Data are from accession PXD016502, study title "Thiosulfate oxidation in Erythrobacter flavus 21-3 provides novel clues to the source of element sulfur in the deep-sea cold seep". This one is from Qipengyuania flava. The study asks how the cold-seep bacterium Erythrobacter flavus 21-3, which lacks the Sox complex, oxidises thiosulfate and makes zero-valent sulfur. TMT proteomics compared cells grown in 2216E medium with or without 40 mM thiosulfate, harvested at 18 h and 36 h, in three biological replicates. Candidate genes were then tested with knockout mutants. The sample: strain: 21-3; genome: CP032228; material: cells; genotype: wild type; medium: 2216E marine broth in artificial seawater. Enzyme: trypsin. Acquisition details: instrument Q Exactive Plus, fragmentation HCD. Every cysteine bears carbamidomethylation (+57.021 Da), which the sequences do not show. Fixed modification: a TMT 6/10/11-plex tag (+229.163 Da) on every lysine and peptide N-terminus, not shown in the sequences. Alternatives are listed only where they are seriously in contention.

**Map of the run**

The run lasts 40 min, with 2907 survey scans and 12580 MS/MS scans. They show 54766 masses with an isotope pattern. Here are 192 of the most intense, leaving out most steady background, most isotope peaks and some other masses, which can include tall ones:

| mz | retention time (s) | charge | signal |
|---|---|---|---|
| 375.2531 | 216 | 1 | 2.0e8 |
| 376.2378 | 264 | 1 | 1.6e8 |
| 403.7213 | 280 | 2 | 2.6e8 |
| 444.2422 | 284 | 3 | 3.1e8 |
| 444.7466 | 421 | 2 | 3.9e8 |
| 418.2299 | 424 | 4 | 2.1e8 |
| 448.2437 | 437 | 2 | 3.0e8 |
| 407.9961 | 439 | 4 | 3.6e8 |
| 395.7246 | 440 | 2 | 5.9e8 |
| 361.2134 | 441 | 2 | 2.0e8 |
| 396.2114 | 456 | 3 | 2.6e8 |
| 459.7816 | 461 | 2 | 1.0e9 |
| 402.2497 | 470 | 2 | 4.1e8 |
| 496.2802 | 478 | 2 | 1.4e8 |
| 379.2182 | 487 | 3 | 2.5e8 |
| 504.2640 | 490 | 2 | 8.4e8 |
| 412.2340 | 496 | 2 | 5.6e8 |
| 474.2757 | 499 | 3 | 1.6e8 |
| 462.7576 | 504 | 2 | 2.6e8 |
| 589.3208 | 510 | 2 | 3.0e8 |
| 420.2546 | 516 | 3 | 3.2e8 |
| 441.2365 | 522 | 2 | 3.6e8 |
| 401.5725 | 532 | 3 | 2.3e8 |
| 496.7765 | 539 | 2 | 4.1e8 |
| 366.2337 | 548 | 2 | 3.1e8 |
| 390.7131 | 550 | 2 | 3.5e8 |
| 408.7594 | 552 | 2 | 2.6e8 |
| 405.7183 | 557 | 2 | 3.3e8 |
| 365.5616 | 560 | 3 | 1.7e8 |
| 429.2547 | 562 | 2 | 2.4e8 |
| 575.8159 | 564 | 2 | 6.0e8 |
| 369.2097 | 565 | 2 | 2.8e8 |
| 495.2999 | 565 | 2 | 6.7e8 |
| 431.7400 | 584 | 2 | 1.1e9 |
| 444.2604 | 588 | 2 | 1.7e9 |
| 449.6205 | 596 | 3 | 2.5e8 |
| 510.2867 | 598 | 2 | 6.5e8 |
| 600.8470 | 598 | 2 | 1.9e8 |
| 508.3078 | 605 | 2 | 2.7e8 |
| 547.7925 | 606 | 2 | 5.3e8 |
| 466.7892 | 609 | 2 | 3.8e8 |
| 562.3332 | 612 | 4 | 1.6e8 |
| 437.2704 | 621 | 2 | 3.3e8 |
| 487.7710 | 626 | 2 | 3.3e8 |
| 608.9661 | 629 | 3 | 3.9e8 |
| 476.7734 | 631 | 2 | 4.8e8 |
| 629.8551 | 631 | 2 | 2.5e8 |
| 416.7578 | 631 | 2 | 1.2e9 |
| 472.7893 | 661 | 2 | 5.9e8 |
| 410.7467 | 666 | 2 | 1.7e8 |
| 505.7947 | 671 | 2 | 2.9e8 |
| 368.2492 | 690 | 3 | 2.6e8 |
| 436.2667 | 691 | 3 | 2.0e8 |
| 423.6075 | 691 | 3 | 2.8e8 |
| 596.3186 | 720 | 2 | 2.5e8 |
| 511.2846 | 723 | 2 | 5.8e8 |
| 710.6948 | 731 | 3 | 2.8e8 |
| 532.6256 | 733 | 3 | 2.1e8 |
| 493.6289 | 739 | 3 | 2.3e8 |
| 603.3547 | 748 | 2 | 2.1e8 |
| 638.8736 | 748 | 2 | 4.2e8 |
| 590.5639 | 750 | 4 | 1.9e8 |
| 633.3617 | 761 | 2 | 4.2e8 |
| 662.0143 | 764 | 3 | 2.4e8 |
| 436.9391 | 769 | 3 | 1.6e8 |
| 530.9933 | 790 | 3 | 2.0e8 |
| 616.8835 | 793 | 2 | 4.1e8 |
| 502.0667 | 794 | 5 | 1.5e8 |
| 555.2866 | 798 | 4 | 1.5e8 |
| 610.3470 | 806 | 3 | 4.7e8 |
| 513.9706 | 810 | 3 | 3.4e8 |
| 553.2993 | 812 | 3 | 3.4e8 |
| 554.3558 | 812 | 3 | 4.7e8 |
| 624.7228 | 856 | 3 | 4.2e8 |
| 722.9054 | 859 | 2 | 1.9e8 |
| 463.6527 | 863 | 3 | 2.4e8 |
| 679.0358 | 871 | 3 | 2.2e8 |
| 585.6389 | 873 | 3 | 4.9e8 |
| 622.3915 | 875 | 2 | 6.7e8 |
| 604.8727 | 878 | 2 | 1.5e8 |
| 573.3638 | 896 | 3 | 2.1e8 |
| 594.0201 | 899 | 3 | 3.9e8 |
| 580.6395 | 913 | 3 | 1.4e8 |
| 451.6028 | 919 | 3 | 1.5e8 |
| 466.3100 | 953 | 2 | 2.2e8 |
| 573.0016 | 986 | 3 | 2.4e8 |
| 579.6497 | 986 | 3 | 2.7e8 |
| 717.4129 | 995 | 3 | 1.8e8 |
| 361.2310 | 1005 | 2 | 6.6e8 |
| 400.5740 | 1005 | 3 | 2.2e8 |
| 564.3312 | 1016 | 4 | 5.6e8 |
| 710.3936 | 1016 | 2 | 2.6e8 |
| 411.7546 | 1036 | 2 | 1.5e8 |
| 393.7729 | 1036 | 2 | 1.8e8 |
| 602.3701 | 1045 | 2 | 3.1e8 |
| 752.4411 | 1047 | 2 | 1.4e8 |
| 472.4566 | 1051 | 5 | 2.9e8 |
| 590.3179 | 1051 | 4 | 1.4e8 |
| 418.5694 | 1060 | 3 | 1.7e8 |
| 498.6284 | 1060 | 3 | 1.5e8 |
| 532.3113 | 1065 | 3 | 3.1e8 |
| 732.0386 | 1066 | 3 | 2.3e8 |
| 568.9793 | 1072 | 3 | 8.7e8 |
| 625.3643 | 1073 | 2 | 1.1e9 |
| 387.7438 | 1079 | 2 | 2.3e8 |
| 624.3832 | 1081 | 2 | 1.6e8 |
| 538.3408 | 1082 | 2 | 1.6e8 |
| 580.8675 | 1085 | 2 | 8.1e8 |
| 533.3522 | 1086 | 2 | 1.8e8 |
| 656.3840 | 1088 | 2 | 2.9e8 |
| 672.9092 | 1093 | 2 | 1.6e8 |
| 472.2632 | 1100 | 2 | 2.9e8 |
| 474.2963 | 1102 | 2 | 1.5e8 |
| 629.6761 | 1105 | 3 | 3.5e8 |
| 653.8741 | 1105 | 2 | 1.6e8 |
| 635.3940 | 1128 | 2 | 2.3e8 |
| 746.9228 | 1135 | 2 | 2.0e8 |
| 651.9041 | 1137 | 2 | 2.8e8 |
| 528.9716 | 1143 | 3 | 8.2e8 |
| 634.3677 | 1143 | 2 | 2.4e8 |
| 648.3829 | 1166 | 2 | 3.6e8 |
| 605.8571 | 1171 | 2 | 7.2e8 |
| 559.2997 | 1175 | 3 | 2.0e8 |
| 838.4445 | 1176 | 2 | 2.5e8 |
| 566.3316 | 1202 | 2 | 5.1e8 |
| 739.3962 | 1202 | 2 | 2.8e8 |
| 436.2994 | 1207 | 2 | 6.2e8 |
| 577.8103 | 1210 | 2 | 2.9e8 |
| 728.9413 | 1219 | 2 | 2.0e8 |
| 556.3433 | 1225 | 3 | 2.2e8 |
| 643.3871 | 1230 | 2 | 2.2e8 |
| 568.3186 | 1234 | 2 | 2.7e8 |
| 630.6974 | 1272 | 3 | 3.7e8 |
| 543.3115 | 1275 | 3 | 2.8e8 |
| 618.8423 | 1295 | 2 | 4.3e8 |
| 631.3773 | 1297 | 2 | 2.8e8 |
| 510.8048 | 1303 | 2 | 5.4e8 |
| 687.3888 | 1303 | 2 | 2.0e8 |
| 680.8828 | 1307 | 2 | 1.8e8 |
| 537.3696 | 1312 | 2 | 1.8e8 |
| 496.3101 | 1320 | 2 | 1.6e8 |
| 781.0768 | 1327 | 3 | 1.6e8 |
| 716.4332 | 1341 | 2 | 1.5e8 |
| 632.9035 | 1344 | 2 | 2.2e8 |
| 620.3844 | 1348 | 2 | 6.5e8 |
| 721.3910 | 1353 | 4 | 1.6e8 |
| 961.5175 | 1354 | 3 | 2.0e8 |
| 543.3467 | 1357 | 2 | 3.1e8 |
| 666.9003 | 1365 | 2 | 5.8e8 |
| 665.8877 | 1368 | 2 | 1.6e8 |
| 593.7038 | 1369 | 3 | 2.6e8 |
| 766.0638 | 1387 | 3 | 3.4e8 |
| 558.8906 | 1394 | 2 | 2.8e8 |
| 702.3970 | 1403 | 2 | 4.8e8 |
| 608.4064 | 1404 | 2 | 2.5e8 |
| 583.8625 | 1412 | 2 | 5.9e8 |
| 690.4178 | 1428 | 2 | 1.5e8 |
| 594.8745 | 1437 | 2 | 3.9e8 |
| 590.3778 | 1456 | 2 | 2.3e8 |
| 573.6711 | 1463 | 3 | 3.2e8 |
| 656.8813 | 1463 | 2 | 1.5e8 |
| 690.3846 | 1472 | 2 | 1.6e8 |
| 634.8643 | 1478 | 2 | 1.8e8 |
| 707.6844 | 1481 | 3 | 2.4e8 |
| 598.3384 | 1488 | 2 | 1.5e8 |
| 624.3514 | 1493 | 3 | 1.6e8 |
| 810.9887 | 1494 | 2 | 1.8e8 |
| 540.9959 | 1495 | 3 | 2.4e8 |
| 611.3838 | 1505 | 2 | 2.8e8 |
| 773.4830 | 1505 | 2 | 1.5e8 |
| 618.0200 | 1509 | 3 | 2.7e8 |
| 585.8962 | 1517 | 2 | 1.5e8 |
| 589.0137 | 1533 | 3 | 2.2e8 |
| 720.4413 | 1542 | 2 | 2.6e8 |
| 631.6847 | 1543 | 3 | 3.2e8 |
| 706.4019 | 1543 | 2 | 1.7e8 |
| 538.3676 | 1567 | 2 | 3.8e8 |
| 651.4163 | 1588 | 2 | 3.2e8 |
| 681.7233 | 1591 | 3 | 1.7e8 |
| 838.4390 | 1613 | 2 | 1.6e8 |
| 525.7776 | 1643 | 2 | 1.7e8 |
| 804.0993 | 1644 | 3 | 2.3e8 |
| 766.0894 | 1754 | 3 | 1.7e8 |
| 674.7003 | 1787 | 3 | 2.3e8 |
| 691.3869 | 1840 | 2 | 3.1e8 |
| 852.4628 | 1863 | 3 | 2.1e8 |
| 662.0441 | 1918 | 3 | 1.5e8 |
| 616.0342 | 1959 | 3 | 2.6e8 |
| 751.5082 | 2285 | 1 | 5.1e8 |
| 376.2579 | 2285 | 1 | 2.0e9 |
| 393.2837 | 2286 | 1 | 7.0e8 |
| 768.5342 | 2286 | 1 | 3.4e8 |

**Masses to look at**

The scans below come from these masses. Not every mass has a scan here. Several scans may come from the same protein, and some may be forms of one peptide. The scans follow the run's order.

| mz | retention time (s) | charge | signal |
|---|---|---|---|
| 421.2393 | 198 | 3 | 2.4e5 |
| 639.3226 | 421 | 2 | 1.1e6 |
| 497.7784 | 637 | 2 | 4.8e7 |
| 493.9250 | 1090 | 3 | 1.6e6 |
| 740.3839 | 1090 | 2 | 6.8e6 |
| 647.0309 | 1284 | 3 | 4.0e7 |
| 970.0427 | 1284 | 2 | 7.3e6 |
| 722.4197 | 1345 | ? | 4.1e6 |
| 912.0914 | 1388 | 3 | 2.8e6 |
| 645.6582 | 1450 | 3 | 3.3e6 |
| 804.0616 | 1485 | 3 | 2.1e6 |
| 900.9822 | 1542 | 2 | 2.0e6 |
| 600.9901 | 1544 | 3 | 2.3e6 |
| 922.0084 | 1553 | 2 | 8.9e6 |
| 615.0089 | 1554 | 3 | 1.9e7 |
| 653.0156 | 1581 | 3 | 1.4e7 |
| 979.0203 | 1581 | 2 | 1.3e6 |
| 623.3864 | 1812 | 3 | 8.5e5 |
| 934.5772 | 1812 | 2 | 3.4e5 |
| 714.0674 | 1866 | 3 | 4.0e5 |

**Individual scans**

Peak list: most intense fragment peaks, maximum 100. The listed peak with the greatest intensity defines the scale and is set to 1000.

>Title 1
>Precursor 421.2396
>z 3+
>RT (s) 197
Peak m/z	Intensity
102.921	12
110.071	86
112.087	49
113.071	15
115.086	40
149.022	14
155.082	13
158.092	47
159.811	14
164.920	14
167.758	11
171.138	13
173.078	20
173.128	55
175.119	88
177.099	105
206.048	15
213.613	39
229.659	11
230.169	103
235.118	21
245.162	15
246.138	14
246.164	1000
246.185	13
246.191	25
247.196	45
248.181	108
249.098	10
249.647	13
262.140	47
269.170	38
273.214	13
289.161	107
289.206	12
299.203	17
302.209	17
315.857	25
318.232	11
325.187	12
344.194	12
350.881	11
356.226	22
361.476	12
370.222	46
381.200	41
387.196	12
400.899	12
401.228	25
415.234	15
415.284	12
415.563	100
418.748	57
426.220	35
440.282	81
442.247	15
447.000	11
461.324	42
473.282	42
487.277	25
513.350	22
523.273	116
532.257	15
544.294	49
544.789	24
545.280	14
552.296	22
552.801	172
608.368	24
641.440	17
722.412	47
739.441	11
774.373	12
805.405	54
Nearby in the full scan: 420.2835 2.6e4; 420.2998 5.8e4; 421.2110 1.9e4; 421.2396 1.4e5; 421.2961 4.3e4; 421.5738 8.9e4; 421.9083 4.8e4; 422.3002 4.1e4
Best candidate: ARPANPHGGR
Assignment confidence: firm
Fragment assignments: immonium H 110.071 | immonium R-NH3 112.087 | y1-NH3+ 158.092 | y1+ 175.119 | y4++ 213.613 | cleaved tag 230.169 | y5++ 262.140 | b3-NH3++ 269.170 | a1+ 273.214 | y3+ 289.161 | b5++ 370.222 | p-H2O+++ 415.234 | p-NH3+++ 415.563 | b6++ 418.748 | y4+ 426.220 | b2-NH3+ 440.282 | b7++ 487.277 | y5+ 523.273 | b9++ 544.294 | b4-NH3+ 608.368 | b5-NH3+ 722.412 | b5+ 739.441 | y8+ 805.405

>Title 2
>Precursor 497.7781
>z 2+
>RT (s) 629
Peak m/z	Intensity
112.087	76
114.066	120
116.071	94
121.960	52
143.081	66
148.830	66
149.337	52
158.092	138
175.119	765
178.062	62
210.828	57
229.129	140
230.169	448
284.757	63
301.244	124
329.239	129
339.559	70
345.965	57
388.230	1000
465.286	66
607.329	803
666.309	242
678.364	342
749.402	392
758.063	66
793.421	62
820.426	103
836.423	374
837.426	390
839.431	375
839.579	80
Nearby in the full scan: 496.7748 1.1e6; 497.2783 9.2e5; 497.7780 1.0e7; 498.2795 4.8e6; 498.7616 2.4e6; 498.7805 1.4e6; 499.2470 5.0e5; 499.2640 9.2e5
Best candidate: VYDAAAR
Assignment confidence: good
Fragment assignments: immonium R-NH3 112.087 | int(AA) 143.081 | y1-NH3+ 158.092 | y1+ 175.119 | y2-NH3+ 229.129 | cleaved tag 230.169 | a1+ 301.244 | b1+ 329.239 | y4+ 388.230 | b3+ 607.329 | b4+ 678.364 | b5+ 749.402

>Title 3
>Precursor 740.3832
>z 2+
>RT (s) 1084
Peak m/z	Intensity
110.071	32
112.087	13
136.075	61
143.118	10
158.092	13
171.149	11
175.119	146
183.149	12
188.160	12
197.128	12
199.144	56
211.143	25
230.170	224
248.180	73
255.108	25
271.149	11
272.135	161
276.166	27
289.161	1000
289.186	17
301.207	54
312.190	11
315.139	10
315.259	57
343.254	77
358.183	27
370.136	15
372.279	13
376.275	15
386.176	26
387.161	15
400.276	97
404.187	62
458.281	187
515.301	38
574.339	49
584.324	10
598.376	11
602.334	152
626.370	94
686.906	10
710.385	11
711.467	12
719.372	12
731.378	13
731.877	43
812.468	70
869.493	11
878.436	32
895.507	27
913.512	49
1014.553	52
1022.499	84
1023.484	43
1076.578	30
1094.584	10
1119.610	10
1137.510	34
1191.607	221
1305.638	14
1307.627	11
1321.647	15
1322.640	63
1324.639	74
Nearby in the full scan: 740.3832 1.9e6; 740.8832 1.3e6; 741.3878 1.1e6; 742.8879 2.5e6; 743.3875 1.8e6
Best candidate: IDGSPLTYN[Deamidated]NR
Assignment confidence: firm
Fragment assignments: immonium R-NH3 112.087 | immonium Y 136.075 | y1-NH3+ 158.092 | y1+ 175.119 | int(PL-CO) 183.149 | int(PL) 211.143 | cleaved tag 230.170 | y2-H2O+ 271.149 | y2-NH3+ 272.135 | y2+ 289.161 | int(PLT) 312.190 | a1+ 315.259 | b1+ 343.254 | y3-H2O+ 386.176 | y3-NH3+ 387.161 | y3+ 404.187 | b2+ 458.281 | b3+ 515.301 | a4+ 574.339 | b4-H2O+ 584.324 | b4+ 602.334 | p-H2O++ 731.378 | p-NH3++ 731.877 | b6+ 812.468 | y7+ 878.436 | b7-H2O+ 895.507 | b7+ 913.512 | b8+ 1076.578 | y10+ 1137.510 | b9+ 1191.607 | b10+ 1305.638

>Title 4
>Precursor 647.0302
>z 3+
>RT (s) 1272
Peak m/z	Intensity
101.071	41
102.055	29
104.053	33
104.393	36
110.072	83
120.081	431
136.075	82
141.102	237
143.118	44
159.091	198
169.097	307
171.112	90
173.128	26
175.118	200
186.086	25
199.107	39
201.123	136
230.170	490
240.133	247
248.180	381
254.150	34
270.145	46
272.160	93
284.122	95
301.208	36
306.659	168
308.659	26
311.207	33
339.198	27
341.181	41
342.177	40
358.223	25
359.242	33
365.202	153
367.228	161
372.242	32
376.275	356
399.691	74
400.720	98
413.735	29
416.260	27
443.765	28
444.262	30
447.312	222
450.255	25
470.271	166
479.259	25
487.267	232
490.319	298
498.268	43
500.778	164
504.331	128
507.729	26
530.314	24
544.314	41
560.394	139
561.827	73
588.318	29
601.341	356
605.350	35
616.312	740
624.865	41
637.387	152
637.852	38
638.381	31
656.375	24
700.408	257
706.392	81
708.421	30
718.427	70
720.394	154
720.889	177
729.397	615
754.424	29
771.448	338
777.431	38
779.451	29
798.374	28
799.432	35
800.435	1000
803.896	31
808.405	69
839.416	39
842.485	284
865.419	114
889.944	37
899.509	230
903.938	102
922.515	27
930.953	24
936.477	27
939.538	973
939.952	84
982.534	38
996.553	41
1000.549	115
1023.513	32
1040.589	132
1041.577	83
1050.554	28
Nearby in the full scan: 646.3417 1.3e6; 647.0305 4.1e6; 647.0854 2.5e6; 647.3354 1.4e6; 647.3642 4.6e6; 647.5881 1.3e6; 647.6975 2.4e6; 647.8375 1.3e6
Best candidate: AADELAVTPAAVGQQIR
Assignment confidence: firm
Fragment assignments: immonium Q 101.071 | immonium E 102.055 | int(PA-CO) 141.102 | int(AV-CO) 143.118 | int(PA) 169.097 | int(AV) 171.112 | int(VT-CO) 173.128 | y1+ 175.118 | int(GQ) 186.086 | int(TP) 199.107 | int(VT) 201.123 | cleaved tag 230.170 | int(PAA) 240.133 | int(AVT-H2O) 254.150 | int(TPA) 270.145 | int(AVT) 272.160 | b1+ 301.208 | int(TPAA) 341.181 | b2+ 372.242 | y3+ 416.260 | y9++ 470.271 | b3+ 487.267 | y4+ 544.314 | a4+ 588.318 | y5+ 601.341 | b4+ 616.312 | y6+ 700.408 | b5+ 729.397 | y7-NH3+ 754.424 | y7+ 771.448 | b6+ 800.435 | y8+ 842.485 | b7+ 899.509 | y9-NH3+ 922.515 | y9+ 939.538 | b8-H2O+ 982.534 | b8+ 1000.549 | y10+ 1040.589

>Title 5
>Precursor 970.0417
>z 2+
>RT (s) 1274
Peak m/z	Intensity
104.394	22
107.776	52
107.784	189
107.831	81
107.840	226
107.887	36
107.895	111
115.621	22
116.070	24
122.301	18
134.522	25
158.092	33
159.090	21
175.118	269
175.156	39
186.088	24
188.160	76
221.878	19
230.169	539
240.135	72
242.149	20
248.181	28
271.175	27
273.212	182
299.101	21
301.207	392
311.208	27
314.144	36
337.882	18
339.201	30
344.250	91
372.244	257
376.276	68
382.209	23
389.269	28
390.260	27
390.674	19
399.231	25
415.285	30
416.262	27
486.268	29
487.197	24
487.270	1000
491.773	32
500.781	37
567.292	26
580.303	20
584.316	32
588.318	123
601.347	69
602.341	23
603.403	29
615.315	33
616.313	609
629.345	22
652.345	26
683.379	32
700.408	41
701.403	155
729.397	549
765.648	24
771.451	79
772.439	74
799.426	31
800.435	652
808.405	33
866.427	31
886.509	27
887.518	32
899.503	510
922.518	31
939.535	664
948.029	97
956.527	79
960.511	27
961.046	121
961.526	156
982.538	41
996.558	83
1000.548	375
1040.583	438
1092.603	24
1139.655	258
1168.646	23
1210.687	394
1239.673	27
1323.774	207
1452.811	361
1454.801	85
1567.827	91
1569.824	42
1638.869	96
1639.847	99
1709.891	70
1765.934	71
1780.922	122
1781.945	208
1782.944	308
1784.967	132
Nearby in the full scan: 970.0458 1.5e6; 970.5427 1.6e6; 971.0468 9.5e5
Same neutral mass as scan 4, in a different charge state and at about the same time. Shared peaks include that scan's b8+, y1+, y3+, y5+, y6+, y7+, y9+ and y10+.
Best candidate: AADELAVTPAAVGQQIR
Assignment confidence: firm
Fragment assignments: y1-NH3+ 158.092 | y1+ 175.118 | int(GQ) 186.088 | cleaved tag 230.169 | int(PAA) 240.135 | int(QI) 242.149 | y2-NH3+ 271.175 | a1+ 273.212 | b1+ 301.207 | int(GQQ) 314.144 | int(PAAV) 339.201 | a2+ 344.250 | b2+ 372.244 | y3-NH3+ 399.231 | y3+ 416.262 | b3+ 487.270 | y5-NH3+ 584.316 | a4+ 588.318 | y5+ 601.347 | b4+ 616.313 | y6-NH3+ 683.379 | y6+ 700.408 | a5+ 701.403 | b5+ 729.397 | y7+ 771.451 | a6+ 772.439 | b6+ 800.435 | b7+ 899.503 | y9-NH3+ 922.518 | y9+ 939.535 | p-H2O++ 961.046 | p-NH3++ 961.526 | b8-H2O+ 982.538 | b8+ 1000.548 | y10+ 1040.583 | y11+ 1139.655 | b10+ 1168.646 | y12+ 1210.687 | b11+ 1239.673 | y13+ 1323.774 | y14+ 1452.811 | y15+ 1567.827 | y16+ 1638.869

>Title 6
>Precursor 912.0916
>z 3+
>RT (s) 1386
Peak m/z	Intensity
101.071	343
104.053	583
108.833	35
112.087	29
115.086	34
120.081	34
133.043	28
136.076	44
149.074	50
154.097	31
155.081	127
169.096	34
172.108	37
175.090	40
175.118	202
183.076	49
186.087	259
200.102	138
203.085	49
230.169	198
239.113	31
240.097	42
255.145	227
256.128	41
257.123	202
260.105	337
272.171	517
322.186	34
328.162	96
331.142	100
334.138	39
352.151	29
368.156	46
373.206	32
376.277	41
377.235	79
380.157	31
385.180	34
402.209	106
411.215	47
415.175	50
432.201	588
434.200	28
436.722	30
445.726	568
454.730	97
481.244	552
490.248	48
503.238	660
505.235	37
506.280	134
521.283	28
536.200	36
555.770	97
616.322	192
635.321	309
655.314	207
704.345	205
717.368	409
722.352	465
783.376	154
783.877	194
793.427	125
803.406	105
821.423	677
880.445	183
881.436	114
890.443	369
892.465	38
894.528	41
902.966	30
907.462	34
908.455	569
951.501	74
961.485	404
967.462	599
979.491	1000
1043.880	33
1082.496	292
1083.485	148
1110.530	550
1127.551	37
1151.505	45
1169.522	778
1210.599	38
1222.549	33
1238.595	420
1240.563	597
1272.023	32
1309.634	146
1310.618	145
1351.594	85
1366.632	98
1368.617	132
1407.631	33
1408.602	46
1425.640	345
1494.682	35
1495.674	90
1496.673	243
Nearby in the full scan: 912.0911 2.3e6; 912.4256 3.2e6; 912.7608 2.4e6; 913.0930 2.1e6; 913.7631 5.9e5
Best candidate: FEESVSAMQAGQASDSYTIACPR
Assignment confidence: firm
Fragment assignments: immonium Q 101.071 | immonium M 104.053 | immonium R-NH3 112.087 | immonium F 120.081 | immonium C(cam) 133.043 | immonium Y 136.076 | int(QA-CO) 172.108 | int(AM-CO) 175.090 | y1+ 175.118 | int(GQ) 186.087 | int(QA) 200.102 | int(AM) 203.085 | cleaved tag 230.169 | y2-NH3+ 255.145 | int(QAG) 257.123 | int(MQ) 260.105 | y2+ 272.171 | int(AGQA) 328.162 | int(AMQ) 331.142 | int(SYT-H2O) 334.138 | int(SYT) 352.151 | b1+ 377.235 | int(QAGQ) 385.180 | y3-NH3+ 415.175 | y3+ 432.201 | y4+ 503.238 | b2+ 506.280 | y5+ 616.322 | b3+ 635.321 | b4-H2O+ 704.345 | y6+ 717.368 | b4+ 722.352 | a5+ 793.427 | b5-H2O+ 803.406 | b5+ 821.423 | b6-H2O+ 890.443 | b6+ 908.455 | a7+ 951.501 | b7-H2O+ 961.485 | y8+ 967.462 | b7+ 979.491 | y9+ 1082.496 | b8+ 1110.530 | y10-H2O+ 1151.505 | y10+ 1169.522 | a9+ 1210.599 | y11-H2O+ 1222.549 | b9+ 1238.595 | y11+ 1240.563 | b10+ 1309.634 | y12-NH3+ 1351.594 | y12+ 1368.617 | y13-H2O+ 1407.631 | y13-NH3+ 1408.602 | y13+ 1425.640 | y14+ 1496.673

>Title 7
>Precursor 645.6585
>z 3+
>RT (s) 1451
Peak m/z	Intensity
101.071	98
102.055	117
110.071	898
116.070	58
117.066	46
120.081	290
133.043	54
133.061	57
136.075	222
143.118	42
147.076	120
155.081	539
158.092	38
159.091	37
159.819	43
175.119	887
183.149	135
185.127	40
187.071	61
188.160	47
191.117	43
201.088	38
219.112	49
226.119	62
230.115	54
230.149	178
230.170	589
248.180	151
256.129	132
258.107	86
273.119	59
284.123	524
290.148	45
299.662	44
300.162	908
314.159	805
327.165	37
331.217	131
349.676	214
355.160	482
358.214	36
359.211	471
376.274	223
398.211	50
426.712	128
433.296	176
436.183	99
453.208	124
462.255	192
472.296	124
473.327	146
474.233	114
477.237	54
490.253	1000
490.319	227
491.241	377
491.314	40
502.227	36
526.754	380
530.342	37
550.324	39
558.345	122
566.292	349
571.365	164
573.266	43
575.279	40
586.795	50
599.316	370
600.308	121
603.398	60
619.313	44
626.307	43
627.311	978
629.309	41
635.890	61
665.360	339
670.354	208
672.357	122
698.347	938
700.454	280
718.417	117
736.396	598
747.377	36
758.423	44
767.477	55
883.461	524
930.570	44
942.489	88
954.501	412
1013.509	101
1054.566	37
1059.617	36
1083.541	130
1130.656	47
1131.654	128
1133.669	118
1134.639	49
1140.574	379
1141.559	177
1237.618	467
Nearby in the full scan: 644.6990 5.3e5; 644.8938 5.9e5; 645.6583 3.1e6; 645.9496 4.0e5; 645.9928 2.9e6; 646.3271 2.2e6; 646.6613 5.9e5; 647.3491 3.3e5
Best candidate: EMHAPGEAFAVLYDR
Assignment confidence: firm
Fragment assignments: immonium E 102.055 | immonium H 110.071 | immonium F 120.081 | immonium Y 136.075 | int(PG) 155.081 | y1-NH3+ 158.092 | y1+ 175.119 | int(GE) 187.071 | int(AF-CO) 191.117 | int(EA) 201.088 | int(AF) 219.112 | int(APG) 226.119 | cleaved tag 230.170 | int(GEA) 258.107 | y2-NH3+ 273.119 | int(PGE) 284.123 | y2+ 290.148 | b3++ 314.159 | a1+ 331.217 | b4++ 349.676 | int(APGE) 355.160 | b1+ 359.211 | b6++ 426.712 | y3-NH3+ 436.183 | y3+ 453.208 | a2+ 462.255 | b2+ 490.253 | b7++ 491.241 | int(PGEAF) 502.227 | b8++ 526.754 | y4+ 566.292 | int(PGEAFA) 573.266 | a3+ 599.316 | y11++ 619.313 | b3+ 627.311 | y5+ 665.360 | a4+ 670.354 | b4+ 698.347 | y6+ 736.396 | y7+ 883.461 | y8+ 954.501 | y9+ 1083.541 | y10+ 1140.574 | y11+ 1237.618

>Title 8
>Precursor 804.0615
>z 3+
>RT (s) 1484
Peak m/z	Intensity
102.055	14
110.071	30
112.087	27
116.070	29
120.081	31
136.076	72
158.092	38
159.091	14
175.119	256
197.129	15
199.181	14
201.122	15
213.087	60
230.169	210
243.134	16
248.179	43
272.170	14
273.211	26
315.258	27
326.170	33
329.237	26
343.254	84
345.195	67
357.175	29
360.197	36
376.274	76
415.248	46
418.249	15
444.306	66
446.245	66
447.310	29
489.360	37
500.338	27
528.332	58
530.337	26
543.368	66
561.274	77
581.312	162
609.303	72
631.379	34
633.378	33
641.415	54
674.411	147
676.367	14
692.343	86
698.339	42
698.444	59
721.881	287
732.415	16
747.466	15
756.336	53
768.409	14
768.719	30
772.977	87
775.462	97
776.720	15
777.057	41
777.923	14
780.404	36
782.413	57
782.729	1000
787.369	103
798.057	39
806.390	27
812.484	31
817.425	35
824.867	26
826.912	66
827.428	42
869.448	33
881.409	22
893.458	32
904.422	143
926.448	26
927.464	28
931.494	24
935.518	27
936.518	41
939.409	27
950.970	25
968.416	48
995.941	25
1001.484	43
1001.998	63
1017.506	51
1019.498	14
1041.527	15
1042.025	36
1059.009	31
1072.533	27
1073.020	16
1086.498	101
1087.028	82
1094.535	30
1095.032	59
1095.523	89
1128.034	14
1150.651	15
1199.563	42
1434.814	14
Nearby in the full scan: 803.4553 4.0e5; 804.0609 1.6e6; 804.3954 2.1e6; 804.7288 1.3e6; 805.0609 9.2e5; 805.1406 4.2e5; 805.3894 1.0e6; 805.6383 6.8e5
Best candidate: DTYM[Oxidation]PDLLICRPEWAER
Assignment confidence: good
Fragment assignments: immonium E 102.055 | immonium R-NH3 112.087 | immonium Y 136.076 | y1-NH3+ 158.092 | immonium W 159.091 | y1+ 175.119 | cleaved tag 230.169 | int(PDL) 326.170 | b1+ 345.195 | a2+ 418.249 | b2+ 446.245 | y4+ 561.274 | a3+ 581.312 | b3+ 609.303 | b4-CH4SO+ 692.343 | y11++ 721.881 | b4+ 756.336 | p-CH4SO+++ 782.729 | y6+ 787.369 | p-H2O+++ 798.057 | b6-CH4SO+ 904.422 | y7-NH3+ 926.448 | b6+ 968.416 | b7-CH4SO+ 1017.506 | y9-NH3+ 1199.563

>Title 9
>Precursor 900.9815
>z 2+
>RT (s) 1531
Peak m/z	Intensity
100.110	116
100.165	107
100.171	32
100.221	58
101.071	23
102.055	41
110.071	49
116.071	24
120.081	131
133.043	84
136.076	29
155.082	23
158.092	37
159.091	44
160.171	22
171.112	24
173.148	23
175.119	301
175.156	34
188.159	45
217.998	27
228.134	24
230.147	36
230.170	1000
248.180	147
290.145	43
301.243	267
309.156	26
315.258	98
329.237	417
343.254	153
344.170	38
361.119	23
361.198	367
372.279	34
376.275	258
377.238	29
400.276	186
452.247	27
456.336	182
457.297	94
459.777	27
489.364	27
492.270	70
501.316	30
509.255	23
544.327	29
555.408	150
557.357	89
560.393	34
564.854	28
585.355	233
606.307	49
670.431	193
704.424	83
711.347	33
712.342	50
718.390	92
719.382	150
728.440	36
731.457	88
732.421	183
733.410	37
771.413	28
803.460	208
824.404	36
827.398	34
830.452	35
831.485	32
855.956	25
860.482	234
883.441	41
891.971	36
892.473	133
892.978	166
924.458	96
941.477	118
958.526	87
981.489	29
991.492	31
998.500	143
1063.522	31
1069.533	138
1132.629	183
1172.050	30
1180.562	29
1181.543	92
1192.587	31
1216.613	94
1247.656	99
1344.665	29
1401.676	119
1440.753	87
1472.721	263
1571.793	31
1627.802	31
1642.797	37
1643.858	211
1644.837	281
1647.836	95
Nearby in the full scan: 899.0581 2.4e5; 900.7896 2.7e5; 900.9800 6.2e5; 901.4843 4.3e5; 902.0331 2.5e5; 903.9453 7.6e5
Best candidate: VAGQFAGPPGLSEWR
Assignment confidence: firm
Fragment assignments: immonium Q 101.071 | immonium E 102.055 | immonium F 120.081 | int(GP) 155.082 | y1-NH3+ 158.092 | immonium W 159.091 | int(GL) 171.112 | y1+ 175.119 | cleaved tag 230.170 | a1+ 301.243 | int(GPPG) 309.156 | b1+ 329.237 | y2-NH3+ 344.170 | y2+ 361.198 | a2+ 372.279 | b2+ 400.276 | int(PPGLS) 452.247 | b3+ 457.297 | a4+ 557.357 | b4+ 585.355 | a5+ 704.424 | b5+ 732.421 | b6+ 803.460 | y7-NH3+ 827.398 | b7+ 860.482 | p-H2O++ 891.971 | p-NH3++ 892.473 | p-NH3++ isotope 892.978 | y8-NH3+ 924.458 | y8+ 941.477 | y9+ 998.500 | y10+ 1069.533 | y11+ 1216.613 | y12+ 1344.665 | y13+ 1401.676 | b13+ 1440.753 | y14+ 1472.721

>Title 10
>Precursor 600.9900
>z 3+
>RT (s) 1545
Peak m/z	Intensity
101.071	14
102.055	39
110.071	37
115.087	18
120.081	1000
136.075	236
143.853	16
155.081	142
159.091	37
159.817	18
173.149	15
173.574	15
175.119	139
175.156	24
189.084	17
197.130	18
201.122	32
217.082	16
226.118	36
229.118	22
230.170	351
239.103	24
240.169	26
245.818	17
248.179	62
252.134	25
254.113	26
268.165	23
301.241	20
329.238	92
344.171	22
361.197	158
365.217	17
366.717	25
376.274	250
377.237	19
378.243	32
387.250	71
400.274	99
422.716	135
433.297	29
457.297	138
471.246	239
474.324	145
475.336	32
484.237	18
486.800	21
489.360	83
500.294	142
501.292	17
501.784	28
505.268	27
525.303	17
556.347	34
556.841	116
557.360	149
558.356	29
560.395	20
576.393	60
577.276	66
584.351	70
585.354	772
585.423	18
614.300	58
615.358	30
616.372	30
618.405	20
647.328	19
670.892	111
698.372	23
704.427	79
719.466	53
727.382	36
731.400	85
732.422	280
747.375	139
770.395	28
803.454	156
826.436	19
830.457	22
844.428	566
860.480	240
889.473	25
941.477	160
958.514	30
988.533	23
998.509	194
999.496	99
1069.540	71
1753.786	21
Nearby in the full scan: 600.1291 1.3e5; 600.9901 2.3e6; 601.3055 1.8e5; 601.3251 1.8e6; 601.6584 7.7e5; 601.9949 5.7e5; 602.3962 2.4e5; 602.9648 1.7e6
The same neutral mass as scan 9, in a different charge state and at about the same time. Shared peaks include scan 9's b5+, b6+, b7+, y1+, y2+, y8+, y9+ and y10+.
Best candidate: VAGQFAGPPGLSEWR
Assignment confidence: firm
Fragment assignments: immonium Q 101.071 | immonium E 102.055 | immonium F 120.081 | int(GP) 155.081 | immonium W 159.091 | y1+ 175.119 | int(LS) 201.122 | int(SE) 217.082 | int(AGP) 226.118 | cleaved tag 230.170 | int(GPP) 252.134 | int(PGL) 268.165 | a1+ 301.241 | b1+ 329.238 | y2-NH3+ 344.171 | y2+ 361.197 | int(PPGL) 365.217 | b2+ 400.274 | y7++ 422.716 | b3+ 457.297 | y8++ 471.246 | int(PGLSE) 484.237 | a4+ 557.360 | y4+ 577.276 | b4+ 585.354 | a5+ 704.427 | b5+ 732.422 | y6+ 747.375 | b6+ 803.454 | y7+ 844.428 | b7+ 860.480 | y8+ 941.477 | y9+ 998.509 | y10+ 1069.540

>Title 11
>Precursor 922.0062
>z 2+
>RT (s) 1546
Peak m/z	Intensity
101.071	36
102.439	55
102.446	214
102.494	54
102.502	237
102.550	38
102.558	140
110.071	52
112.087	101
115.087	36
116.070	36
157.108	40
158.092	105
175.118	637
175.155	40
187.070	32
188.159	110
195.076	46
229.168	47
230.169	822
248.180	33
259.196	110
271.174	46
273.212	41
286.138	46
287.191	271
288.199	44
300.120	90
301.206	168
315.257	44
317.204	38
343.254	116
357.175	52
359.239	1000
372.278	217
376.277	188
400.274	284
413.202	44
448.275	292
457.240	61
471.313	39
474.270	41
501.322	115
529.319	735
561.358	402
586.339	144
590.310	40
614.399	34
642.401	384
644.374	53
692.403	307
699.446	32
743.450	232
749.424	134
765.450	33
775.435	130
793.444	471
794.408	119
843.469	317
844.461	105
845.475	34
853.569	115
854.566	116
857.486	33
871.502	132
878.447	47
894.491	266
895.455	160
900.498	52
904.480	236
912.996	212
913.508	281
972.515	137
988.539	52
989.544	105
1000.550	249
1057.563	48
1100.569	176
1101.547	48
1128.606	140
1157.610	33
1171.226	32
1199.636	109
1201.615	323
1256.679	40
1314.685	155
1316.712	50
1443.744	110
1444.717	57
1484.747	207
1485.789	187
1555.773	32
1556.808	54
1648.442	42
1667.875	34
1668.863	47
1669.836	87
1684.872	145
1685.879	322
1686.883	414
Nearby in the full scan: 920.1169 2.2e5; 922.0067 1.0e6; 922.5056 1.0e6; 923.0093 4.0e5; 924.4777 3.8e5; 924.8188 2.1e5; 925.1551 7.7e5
Best candidate: GLELTQEGAAGLDALR
Assignment confidence: firm
Fragment assignments: immonium Q 101.071 | immonium R-NH3 112.087 | y1-H2O+ 157.108 | y1-NH3+ 158.092 | y1+ 175.118 | int(EG) 187.070 | cleaved tag 230.169 | a1+ 259.196 | y2-NH3+ 271.174 | int(GLD) 286.138 | b1+ 287.191 | y2+ 288.199 | int(AGLD) 357.175 | y3+ 359.239 | a2+ 372.278 | b2+ 400.274 | y4-NH3+ 457.240 | y4+ 474.270 | a3+ 501.322 | b3+ 529.319 | b4+ 642.401 | y6+ 644.374 | b5+ 743.450 | y9+ 843.469 | b6+ 871.502 | p-H2O++ 912.996 | p-NH3++ 913.508 | y10+ 972.515 | b7+ 1000.550 | b8+ 1057.563 | y11+ 1100.569 | b9+ 1128.606 | b10+ 1199.636 | y12+ 1201.615 | b11+ 1256.679 | y13+ 1314.685 | y14+ 1443.744 | y15+ 1556.808

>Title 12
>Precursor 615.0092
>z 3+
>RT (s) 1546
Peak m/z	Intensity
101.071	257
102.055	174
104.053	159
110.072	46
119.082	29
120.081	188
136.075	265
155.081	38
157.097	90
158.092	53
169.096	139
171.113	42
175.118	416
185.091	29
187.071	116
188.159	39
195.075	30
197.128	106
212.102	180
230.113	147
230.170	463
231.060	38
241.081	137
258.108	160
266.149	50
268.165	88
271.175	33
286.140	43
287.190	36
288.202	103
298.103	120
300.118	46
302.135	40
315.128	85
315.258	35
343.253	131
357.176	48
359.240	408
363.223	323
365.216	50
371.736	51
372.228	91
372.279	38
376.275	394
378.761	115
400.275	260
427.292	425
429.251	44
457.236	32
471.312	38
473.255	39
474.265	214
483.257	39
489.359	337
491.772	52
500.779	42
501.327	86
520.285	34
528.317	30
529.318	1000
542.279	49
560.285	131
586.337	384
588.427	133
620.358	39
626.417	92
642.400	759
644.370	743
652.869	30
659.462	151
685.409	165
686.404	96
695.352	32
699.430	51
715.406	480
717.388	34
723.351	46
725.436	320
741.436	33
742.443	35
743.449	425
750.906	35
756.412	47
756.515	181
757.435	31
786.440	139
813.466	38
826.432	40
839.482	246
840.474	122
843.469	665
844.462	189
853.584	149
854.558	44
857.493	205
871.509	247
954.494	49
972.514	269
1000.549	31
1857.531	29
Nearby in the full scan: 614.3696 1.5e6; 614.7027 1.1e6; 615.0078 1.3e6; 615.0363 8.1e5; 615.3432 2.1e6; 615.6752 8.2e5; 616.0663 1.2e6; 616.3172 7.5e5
The same neutral mass as scan 11, at another charge and at about the same time. Recurring here: that scan's b7+, y1+, y2+, y3+, y4+, y6+, y9+ and y10+.
Best candidate: GLELTQEGAAGLDALR
Assignment confidence: firm
Fragment assignments: immonium Q 101.071 | immonium E 102.055 | y1-NH3+ 158.092 | int(GL) 171.113 | y1+ 175.118 | int(EG) 187.071 | int(TQ-H2O) 212.102 | int(TQ) 230.113 | cleaved tag 230.170 | int(QE) 258.108 | y2-NH3+ 271.175 | int(GLD) 286.140 | b1+ 287.190 | y2+ 288.202 | int(QEG) 315.128 | int(AGLD) 357.176 | y3+ 359.240 | a2+ 372.279 | b2+ 400.275 | y4-NH3+ 457.236 | y4+ 474.265 | a3+ 501.327 | b3+ 529.318 | y11-NH3++ 542.279 | b4+ 642.400 | y6+ 644.370 | y7+ 715.406 | b5-H2O+ 725.436 | b5+ 743.449 | y8+ 786.440 | y9-NH3+ 826.432 | y9+ 843.469 | b6+ 871.509 | y10-H2O+ 954.494 | y10+ 972.514 | b7+ 1000.549
Apparently also in the isolation window: IGADVATMPPAVIK [z=3] - y1+ 376.275 | b3+ 471.312 | y2+ 489.359 | b4+ 586.337 | y3+ 588.427 | y4+ 659.462 | b5+ 685.409 | y5+ 756.515 | b7+ 857.493

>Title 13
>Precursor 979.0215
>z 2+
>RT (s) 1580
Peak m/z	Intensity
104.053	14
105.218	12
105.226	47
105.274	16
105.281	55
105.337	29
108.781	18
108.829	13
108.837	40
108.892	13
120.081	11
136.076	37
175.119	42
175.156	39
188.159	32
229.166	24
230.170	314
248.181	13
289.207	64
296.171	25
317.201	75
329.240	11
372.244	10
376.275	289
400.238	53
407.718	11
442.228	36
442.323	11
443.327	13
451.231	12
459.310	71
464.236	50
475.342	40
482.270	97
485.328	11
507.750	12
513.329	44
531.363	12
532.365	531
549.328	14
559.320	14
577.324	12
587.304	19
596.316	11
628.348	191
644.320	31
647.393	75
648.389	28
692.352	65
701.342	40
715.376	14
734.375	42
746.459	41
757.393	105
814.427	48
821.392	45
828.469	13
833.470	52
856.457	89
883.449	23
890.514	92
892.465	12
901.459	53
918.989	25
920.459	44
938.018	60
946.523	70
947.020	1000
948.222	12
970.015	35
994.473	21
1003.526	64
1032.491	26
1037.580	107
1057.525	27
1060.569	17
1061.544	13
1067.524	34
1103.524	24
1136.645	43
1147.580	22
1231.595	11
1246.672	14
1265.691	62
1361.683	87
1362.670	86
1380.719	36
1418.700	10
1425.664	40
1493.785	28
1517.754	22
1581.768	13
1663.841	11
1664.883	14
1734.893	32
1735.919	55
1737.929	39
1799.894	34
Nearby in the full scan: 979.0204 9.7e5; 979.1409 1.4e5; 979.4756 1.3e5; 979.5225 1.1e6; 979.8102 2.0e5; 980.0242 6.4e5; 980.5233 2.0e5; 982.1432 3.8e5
Best candidate: SM[Oxidation]IDEVFGSVDGVK
Assignment confidence: firm
Fragment assignments: immonium M 104.053 | immonium F 120.081 | cleaved tag 230.170 | a1+ 289.207 | b1+ 317.201 | y1+ 376.275 | b2-CH4SO+ 400.238 | b2+ 464.236 | y2+ 475.342 | y3+ 532.365 | a3+ 549.328 | b3+ 577.324 | b4-CH4SO+ 628.348 | y4+ 647.393 | b4+ 692.352 | y5+ 746.459 | b5-CH4SO+ 757.393 | b5+ 821.392 | b6-CH4SO+ 856.457 | y7+ 890.514 | a6+ 892.465 | b6+ 920.459 | p-CH4SO++ 947.020 | p-H2O++ 970.015 | b7-CH4SO+ 1003.526 | y8+ 1037.580 | b7+ 1067.524 | y9+ 1136.645 | b9-CH4SO+ 1147.580 | y10+ 1265.691 | b11-CH4SO+ 1361.683 | y11+ 1380.719 | b12-CH4SO+ 1418.700 | b11+ 1425.664 | y12+ 1493.785 | b13+ 1581.768

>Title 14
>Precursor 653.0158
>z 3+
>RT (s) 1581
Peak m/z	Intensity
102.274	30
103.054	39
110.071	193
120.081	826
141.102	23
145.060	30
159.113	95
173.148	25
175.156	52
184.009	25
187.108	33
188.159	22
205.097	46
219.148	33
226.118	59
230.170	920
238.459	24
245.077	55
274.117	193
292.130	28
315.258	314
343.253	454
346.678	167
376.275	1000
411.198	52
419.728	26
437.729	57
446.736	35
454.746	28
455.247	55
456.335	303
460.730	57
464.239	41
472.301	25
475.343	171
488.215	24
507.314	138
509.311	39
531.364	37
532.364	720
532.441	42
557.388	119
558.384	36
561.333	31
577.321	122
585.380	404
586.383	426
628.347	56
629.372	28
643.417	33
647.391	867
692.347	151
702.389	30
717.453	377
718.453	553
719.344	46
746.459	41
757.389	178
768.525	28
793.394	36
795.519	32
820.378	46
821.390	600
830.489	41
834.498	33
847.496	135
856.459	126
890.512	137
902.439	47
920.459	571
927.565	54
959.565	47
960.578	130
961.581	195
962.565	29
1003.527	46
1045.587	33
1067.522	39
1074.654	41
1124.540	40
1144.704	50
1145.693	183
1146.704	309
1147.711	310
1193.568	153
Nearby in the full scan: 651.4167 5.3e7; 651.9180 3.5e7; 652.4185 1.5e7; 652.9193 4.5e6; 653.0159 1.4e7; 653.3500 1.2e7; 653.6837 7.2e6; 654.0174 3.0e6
The same neutral mass as scan 13, at another charge and at about the same time. Shared peaks include that scan's b6+, b7+, y1+, y2+, y3+, y4+, y5+ and y7+.
Best candidate: SM[Oxidation]IDEVFGSVDGVK
Assignment confidence: firm
Fragment assignments: immonium F 120.081 | int(GS) 145.060 | int(SV-CO) 159.113 | int(SV) 187.108 | int(FG) 205.097 | cleaved tag 230.170 | int(DE) 245.077 | int(FGS-H2O) 274.117 | int(FGS) 292.130 | y1+ 376.275 | b2+ 464.239 | y2+ 475.343 | y3+ 532.364 | b3+ 577.321 | b4-CH4SO+ 628.347 | y4+ 647.391 | b4+ 692.347 | y5+ 746.459 | b5-CH4SO+ 757.389 | a5+ 793.394 | b5+ 821.390 | b6-CH4SO+ 856.459 | y7+ 890.512 | b6-H2O+ 902.439 | b6+ 920.459 | b7-CH4SO+ 1003.527 | b7+ 1067.522 | b8+ 1124.540 | b9-H2O+ 1193.568

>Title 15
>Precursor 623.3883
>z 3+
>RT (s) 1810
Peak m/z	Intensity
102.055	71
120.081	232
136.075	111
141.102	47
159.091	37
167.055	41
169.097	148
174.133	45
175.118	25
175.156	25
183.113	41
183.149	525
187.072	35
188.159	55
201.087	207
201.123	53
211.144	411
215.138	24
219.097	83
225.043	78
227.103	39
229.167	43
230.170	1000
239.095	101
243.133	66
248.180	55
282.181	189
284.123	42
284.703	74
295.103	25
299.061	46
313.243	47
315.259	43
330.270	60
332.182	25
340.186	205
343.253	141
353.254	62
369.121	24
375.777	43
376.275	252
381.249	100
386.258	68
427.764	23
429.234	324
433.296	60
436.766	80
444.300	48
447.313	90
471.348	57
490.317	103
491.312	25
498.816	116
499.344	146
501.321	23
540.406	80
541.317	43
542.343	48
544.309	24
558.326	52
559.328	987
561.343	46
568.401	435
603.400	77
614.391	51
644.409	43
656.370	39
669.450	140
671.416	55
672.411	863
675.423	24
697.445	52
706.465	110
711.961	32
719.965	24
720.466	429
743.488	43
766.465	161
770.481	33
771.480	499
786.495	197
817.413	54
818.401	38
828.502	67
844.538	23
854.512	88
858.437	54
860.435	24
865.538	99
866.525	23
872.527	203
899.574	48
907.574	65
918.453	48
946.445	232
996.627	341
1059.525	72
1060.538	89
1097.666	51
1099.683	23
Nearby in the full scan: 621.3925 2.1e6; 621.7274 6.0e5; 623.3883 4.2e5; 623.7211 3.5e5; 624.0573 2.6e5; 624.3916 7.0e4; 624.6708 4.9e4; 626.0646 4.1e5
Best candidate: LTDLVTPLKPLEA
Assignment confidence: firm
Fragment assignments: immonium E 102.055 | y2-H2O+ 201.087 | y2+ 219.097 | cleaved tag 230.170 | a1+ 315.259 | y3+ 332.182 | int(PLE) 340.186 | b1+ 343.253 | y4+ 429.234 | b2+ 444.300 | y7++ 498.816 | b3-H2O+ 541.317 | b3+ 559.328 | int(PLK) 568.401 | int(TPLK) 669.450 | b4+ 672.411 | int(KPLE) 697.445 | b9++ 720.466 | a5+ 743.488 | b5+ 771.480 | y5+ 786.495 | a6+ 844.538 | b6-H2O+ 854.512 | b6+ 872.527 | y6+ 899.574 | int(PLKPLE) 907.574 | y7+ 996.627 | y8+ 1097.666

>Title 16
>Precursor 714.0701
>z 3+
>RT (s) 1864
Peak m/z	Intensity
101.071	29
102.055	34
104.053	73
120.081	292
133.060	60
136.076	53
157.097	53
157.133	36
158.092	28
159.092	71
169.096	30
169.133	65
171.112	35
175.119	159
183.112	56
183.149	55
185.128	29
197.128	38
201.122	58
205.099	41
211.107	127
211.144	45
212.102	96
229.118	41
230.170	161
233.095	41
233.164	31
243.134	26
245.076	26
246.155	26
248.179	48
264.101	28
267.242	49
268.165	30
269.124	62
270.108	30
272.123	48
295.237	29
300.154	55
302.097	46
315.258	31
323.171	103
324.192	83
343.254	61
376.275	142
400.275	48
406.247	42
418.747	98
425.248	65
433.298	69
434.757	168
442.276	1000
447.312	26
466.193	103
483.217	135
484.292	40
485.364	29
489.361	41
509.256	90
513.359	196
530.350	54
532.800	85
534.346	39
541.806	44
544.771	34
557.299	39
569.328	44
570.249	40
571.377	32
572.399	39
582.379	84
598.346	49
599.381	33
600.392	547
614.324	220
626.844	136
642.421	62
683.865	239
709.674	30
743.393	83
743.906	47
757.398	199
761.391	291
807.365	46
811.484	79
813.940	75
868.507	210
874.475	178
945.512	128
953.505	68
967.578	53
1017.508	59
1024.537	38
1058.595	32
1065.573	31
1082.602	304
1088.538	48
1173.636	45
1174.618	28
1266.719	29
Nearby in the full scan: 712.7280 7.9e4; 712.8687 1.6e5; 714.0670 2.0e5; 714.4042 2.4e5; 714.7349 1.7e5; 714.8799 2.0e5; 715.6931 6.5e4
Best candidate: IGLSPNGVDLALFGDPVAR
Assignment confidence: firm
Fragment assignments: immonium F 120.081 | int(GV) 157.097 | int(LA-CO) 157.133 | y1-NH3+ 158.092 | int(PV-CO) 169.133 | int(GL) 171.112 | y1+ 175.119 | int(LS-H2O) 183.112 | int(LA) 185.128 | int(PV) 197.128 | int(LS) 201.122 | int(PN) 212.102 | int(DL) 229.118 | cleaved tag 230.170 | y2+ 246.155 | int(PVA) 268.165 | int(PNG) 269.124 | int(GDP) 270.108 | int(GVD) 272.123 | int(DLA) 300.154 | a1+ 315.258 | b1+ 343.254 | b2+ 400.275 | y4-NH3+ 425.248 | y4+ 442.276 | int(PNGVD) 483.217 | a3+ 485.364 | b3+ 513.359 | y5+ 557.299 | a4+ 572.399 | b4-H2O+ 582.379 | b4+ 600.392 | y6+ 614.324 | y7+ 761.391 | b6+ 811.484 | b7+ 868.507 | y8+ 874.475 | y9+ 945.512 | b8+ 967.578 | y10+ 1058.595 | b9-NH3+ 1065.573 | b9+ 1082.602 | b11+ 1266.719

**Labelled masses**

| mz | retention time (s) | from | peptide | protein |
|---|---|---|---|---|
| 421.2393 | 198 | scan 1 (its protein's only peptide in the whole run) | ARPANPHGGR | Xylan 1,4-beta-xylosidase (A0A3T1CL68) (rests on one peptide) |
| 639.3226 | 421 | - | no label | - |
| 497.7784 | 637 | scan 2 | VYDAAAR | LysR family transcriptional regulator (A0A3T1CJV4) |
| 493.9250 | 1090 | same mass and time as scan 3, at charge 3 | IDGSPLTYN[Deamidated]NR | 3'(2'),5'-bisphosphate nucleotidase CysQ (A0A3T1CKZ8) |
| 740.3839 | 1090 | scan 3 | IDGSPLTYN[Deamidated]NR | 3'(2'),5'-bisphosphate nucleotidase CysQ (A0A3T1CKZ8) |
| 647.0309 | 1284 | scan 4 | AADELAVTPAAVGQQIR | LysR family transcriptional regulator (A0A3T1CJV4) |
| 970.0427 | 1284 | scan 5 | AADELAVTPAAVGQQIR | LysR family transcriptional regulator (A0A3T1CJV4) |
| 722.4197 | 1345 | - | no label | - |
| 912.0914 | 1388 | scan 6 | FEESVSAMQAGQASDSYTIACPR | LysR family transcriptional regulator (A0A3T1CJV4) |
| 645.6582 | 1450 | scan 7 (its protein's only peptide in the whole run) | EMHAPGEAFAVLYDR | HTH tetR-type domain-containing protein (A0A3T1CK75) (rests on one peptide) |
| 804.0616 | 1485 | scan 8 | DTYM[Oxidation]PDLLICRPEWAER | 3'(2'),5'-bisphosphate nucleotidase CysQ (A0A3T1CKZ8) |
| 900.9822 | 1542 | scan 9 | VAGQFAGPPGLSEWR | Glycosyltransferase, exosortase A system-associated (A0A5P6N940) |
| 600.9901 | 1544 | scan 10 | VAGQFAGPPGLSEWR | Glycosyltransferase, exosortase A system-associated (A0A5P6N940) |
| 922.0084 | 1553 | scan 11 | GLELTQEGAAGLDALR | LysR family transcriptional regulator (A0A3T1CJV4) |
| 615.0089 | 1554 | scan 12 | GLELTQEGAAGLDALR | LysR family transcriptional regulator (A0A3T1CJV4) |
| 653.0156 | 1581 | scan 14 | SM[Oxidation]IDEVFGSVDGVK | Superoxide dismutase (A0A3T1CLM9) |
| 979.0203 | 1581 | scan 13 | SM[Oxidation]IDEVFGSVDGVK | Superoxide dismutase (A0A3T1CLM9) |
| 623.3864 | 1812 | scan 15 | LTDLVTPLKPLEA | Glycosyltransferase, exosortase A system-associated (A0A5P6N940) |
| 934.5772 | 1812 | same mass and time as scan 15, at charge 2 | LTDLVTPLKPLEA | Glycosyltransferase, exosortase A system-associated (A0A5P6N940) |
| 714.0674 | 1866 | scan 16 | IGLSPNGVDLALFGDPVAR | Glycosyltransferase, exosortase A system-associated (A0A5P6N940) |

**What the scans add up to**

- Scans 2, 4, 5, 6, 11 and 12: 4 peptides of LysR family transcriptional regulator (EKJ_21420, A0A3T1CJV4, Qipengyuania flava). These scans cover residues 13-19, 26-42, 59-74 and 80-102 of its 273 residues.
- Scans 3 and 8: 2 peptides of 3'(2'),5'-bisphosphate nucleotidase CysQ (EKJ_24790, A0A3T1CKZ8, Qipengyuania flava). These scans cover residues 207-234 of its 242 residues.
- Scans 9, 10, 15 and 16: 3 peptides of Glycosyltransferase, exosortase A system-associated (D0Y83_04040, A0A5P6N940, Qipengyuania flava). These scans cover residues 62-76, 183-201 and 303-315 of its 405 residues.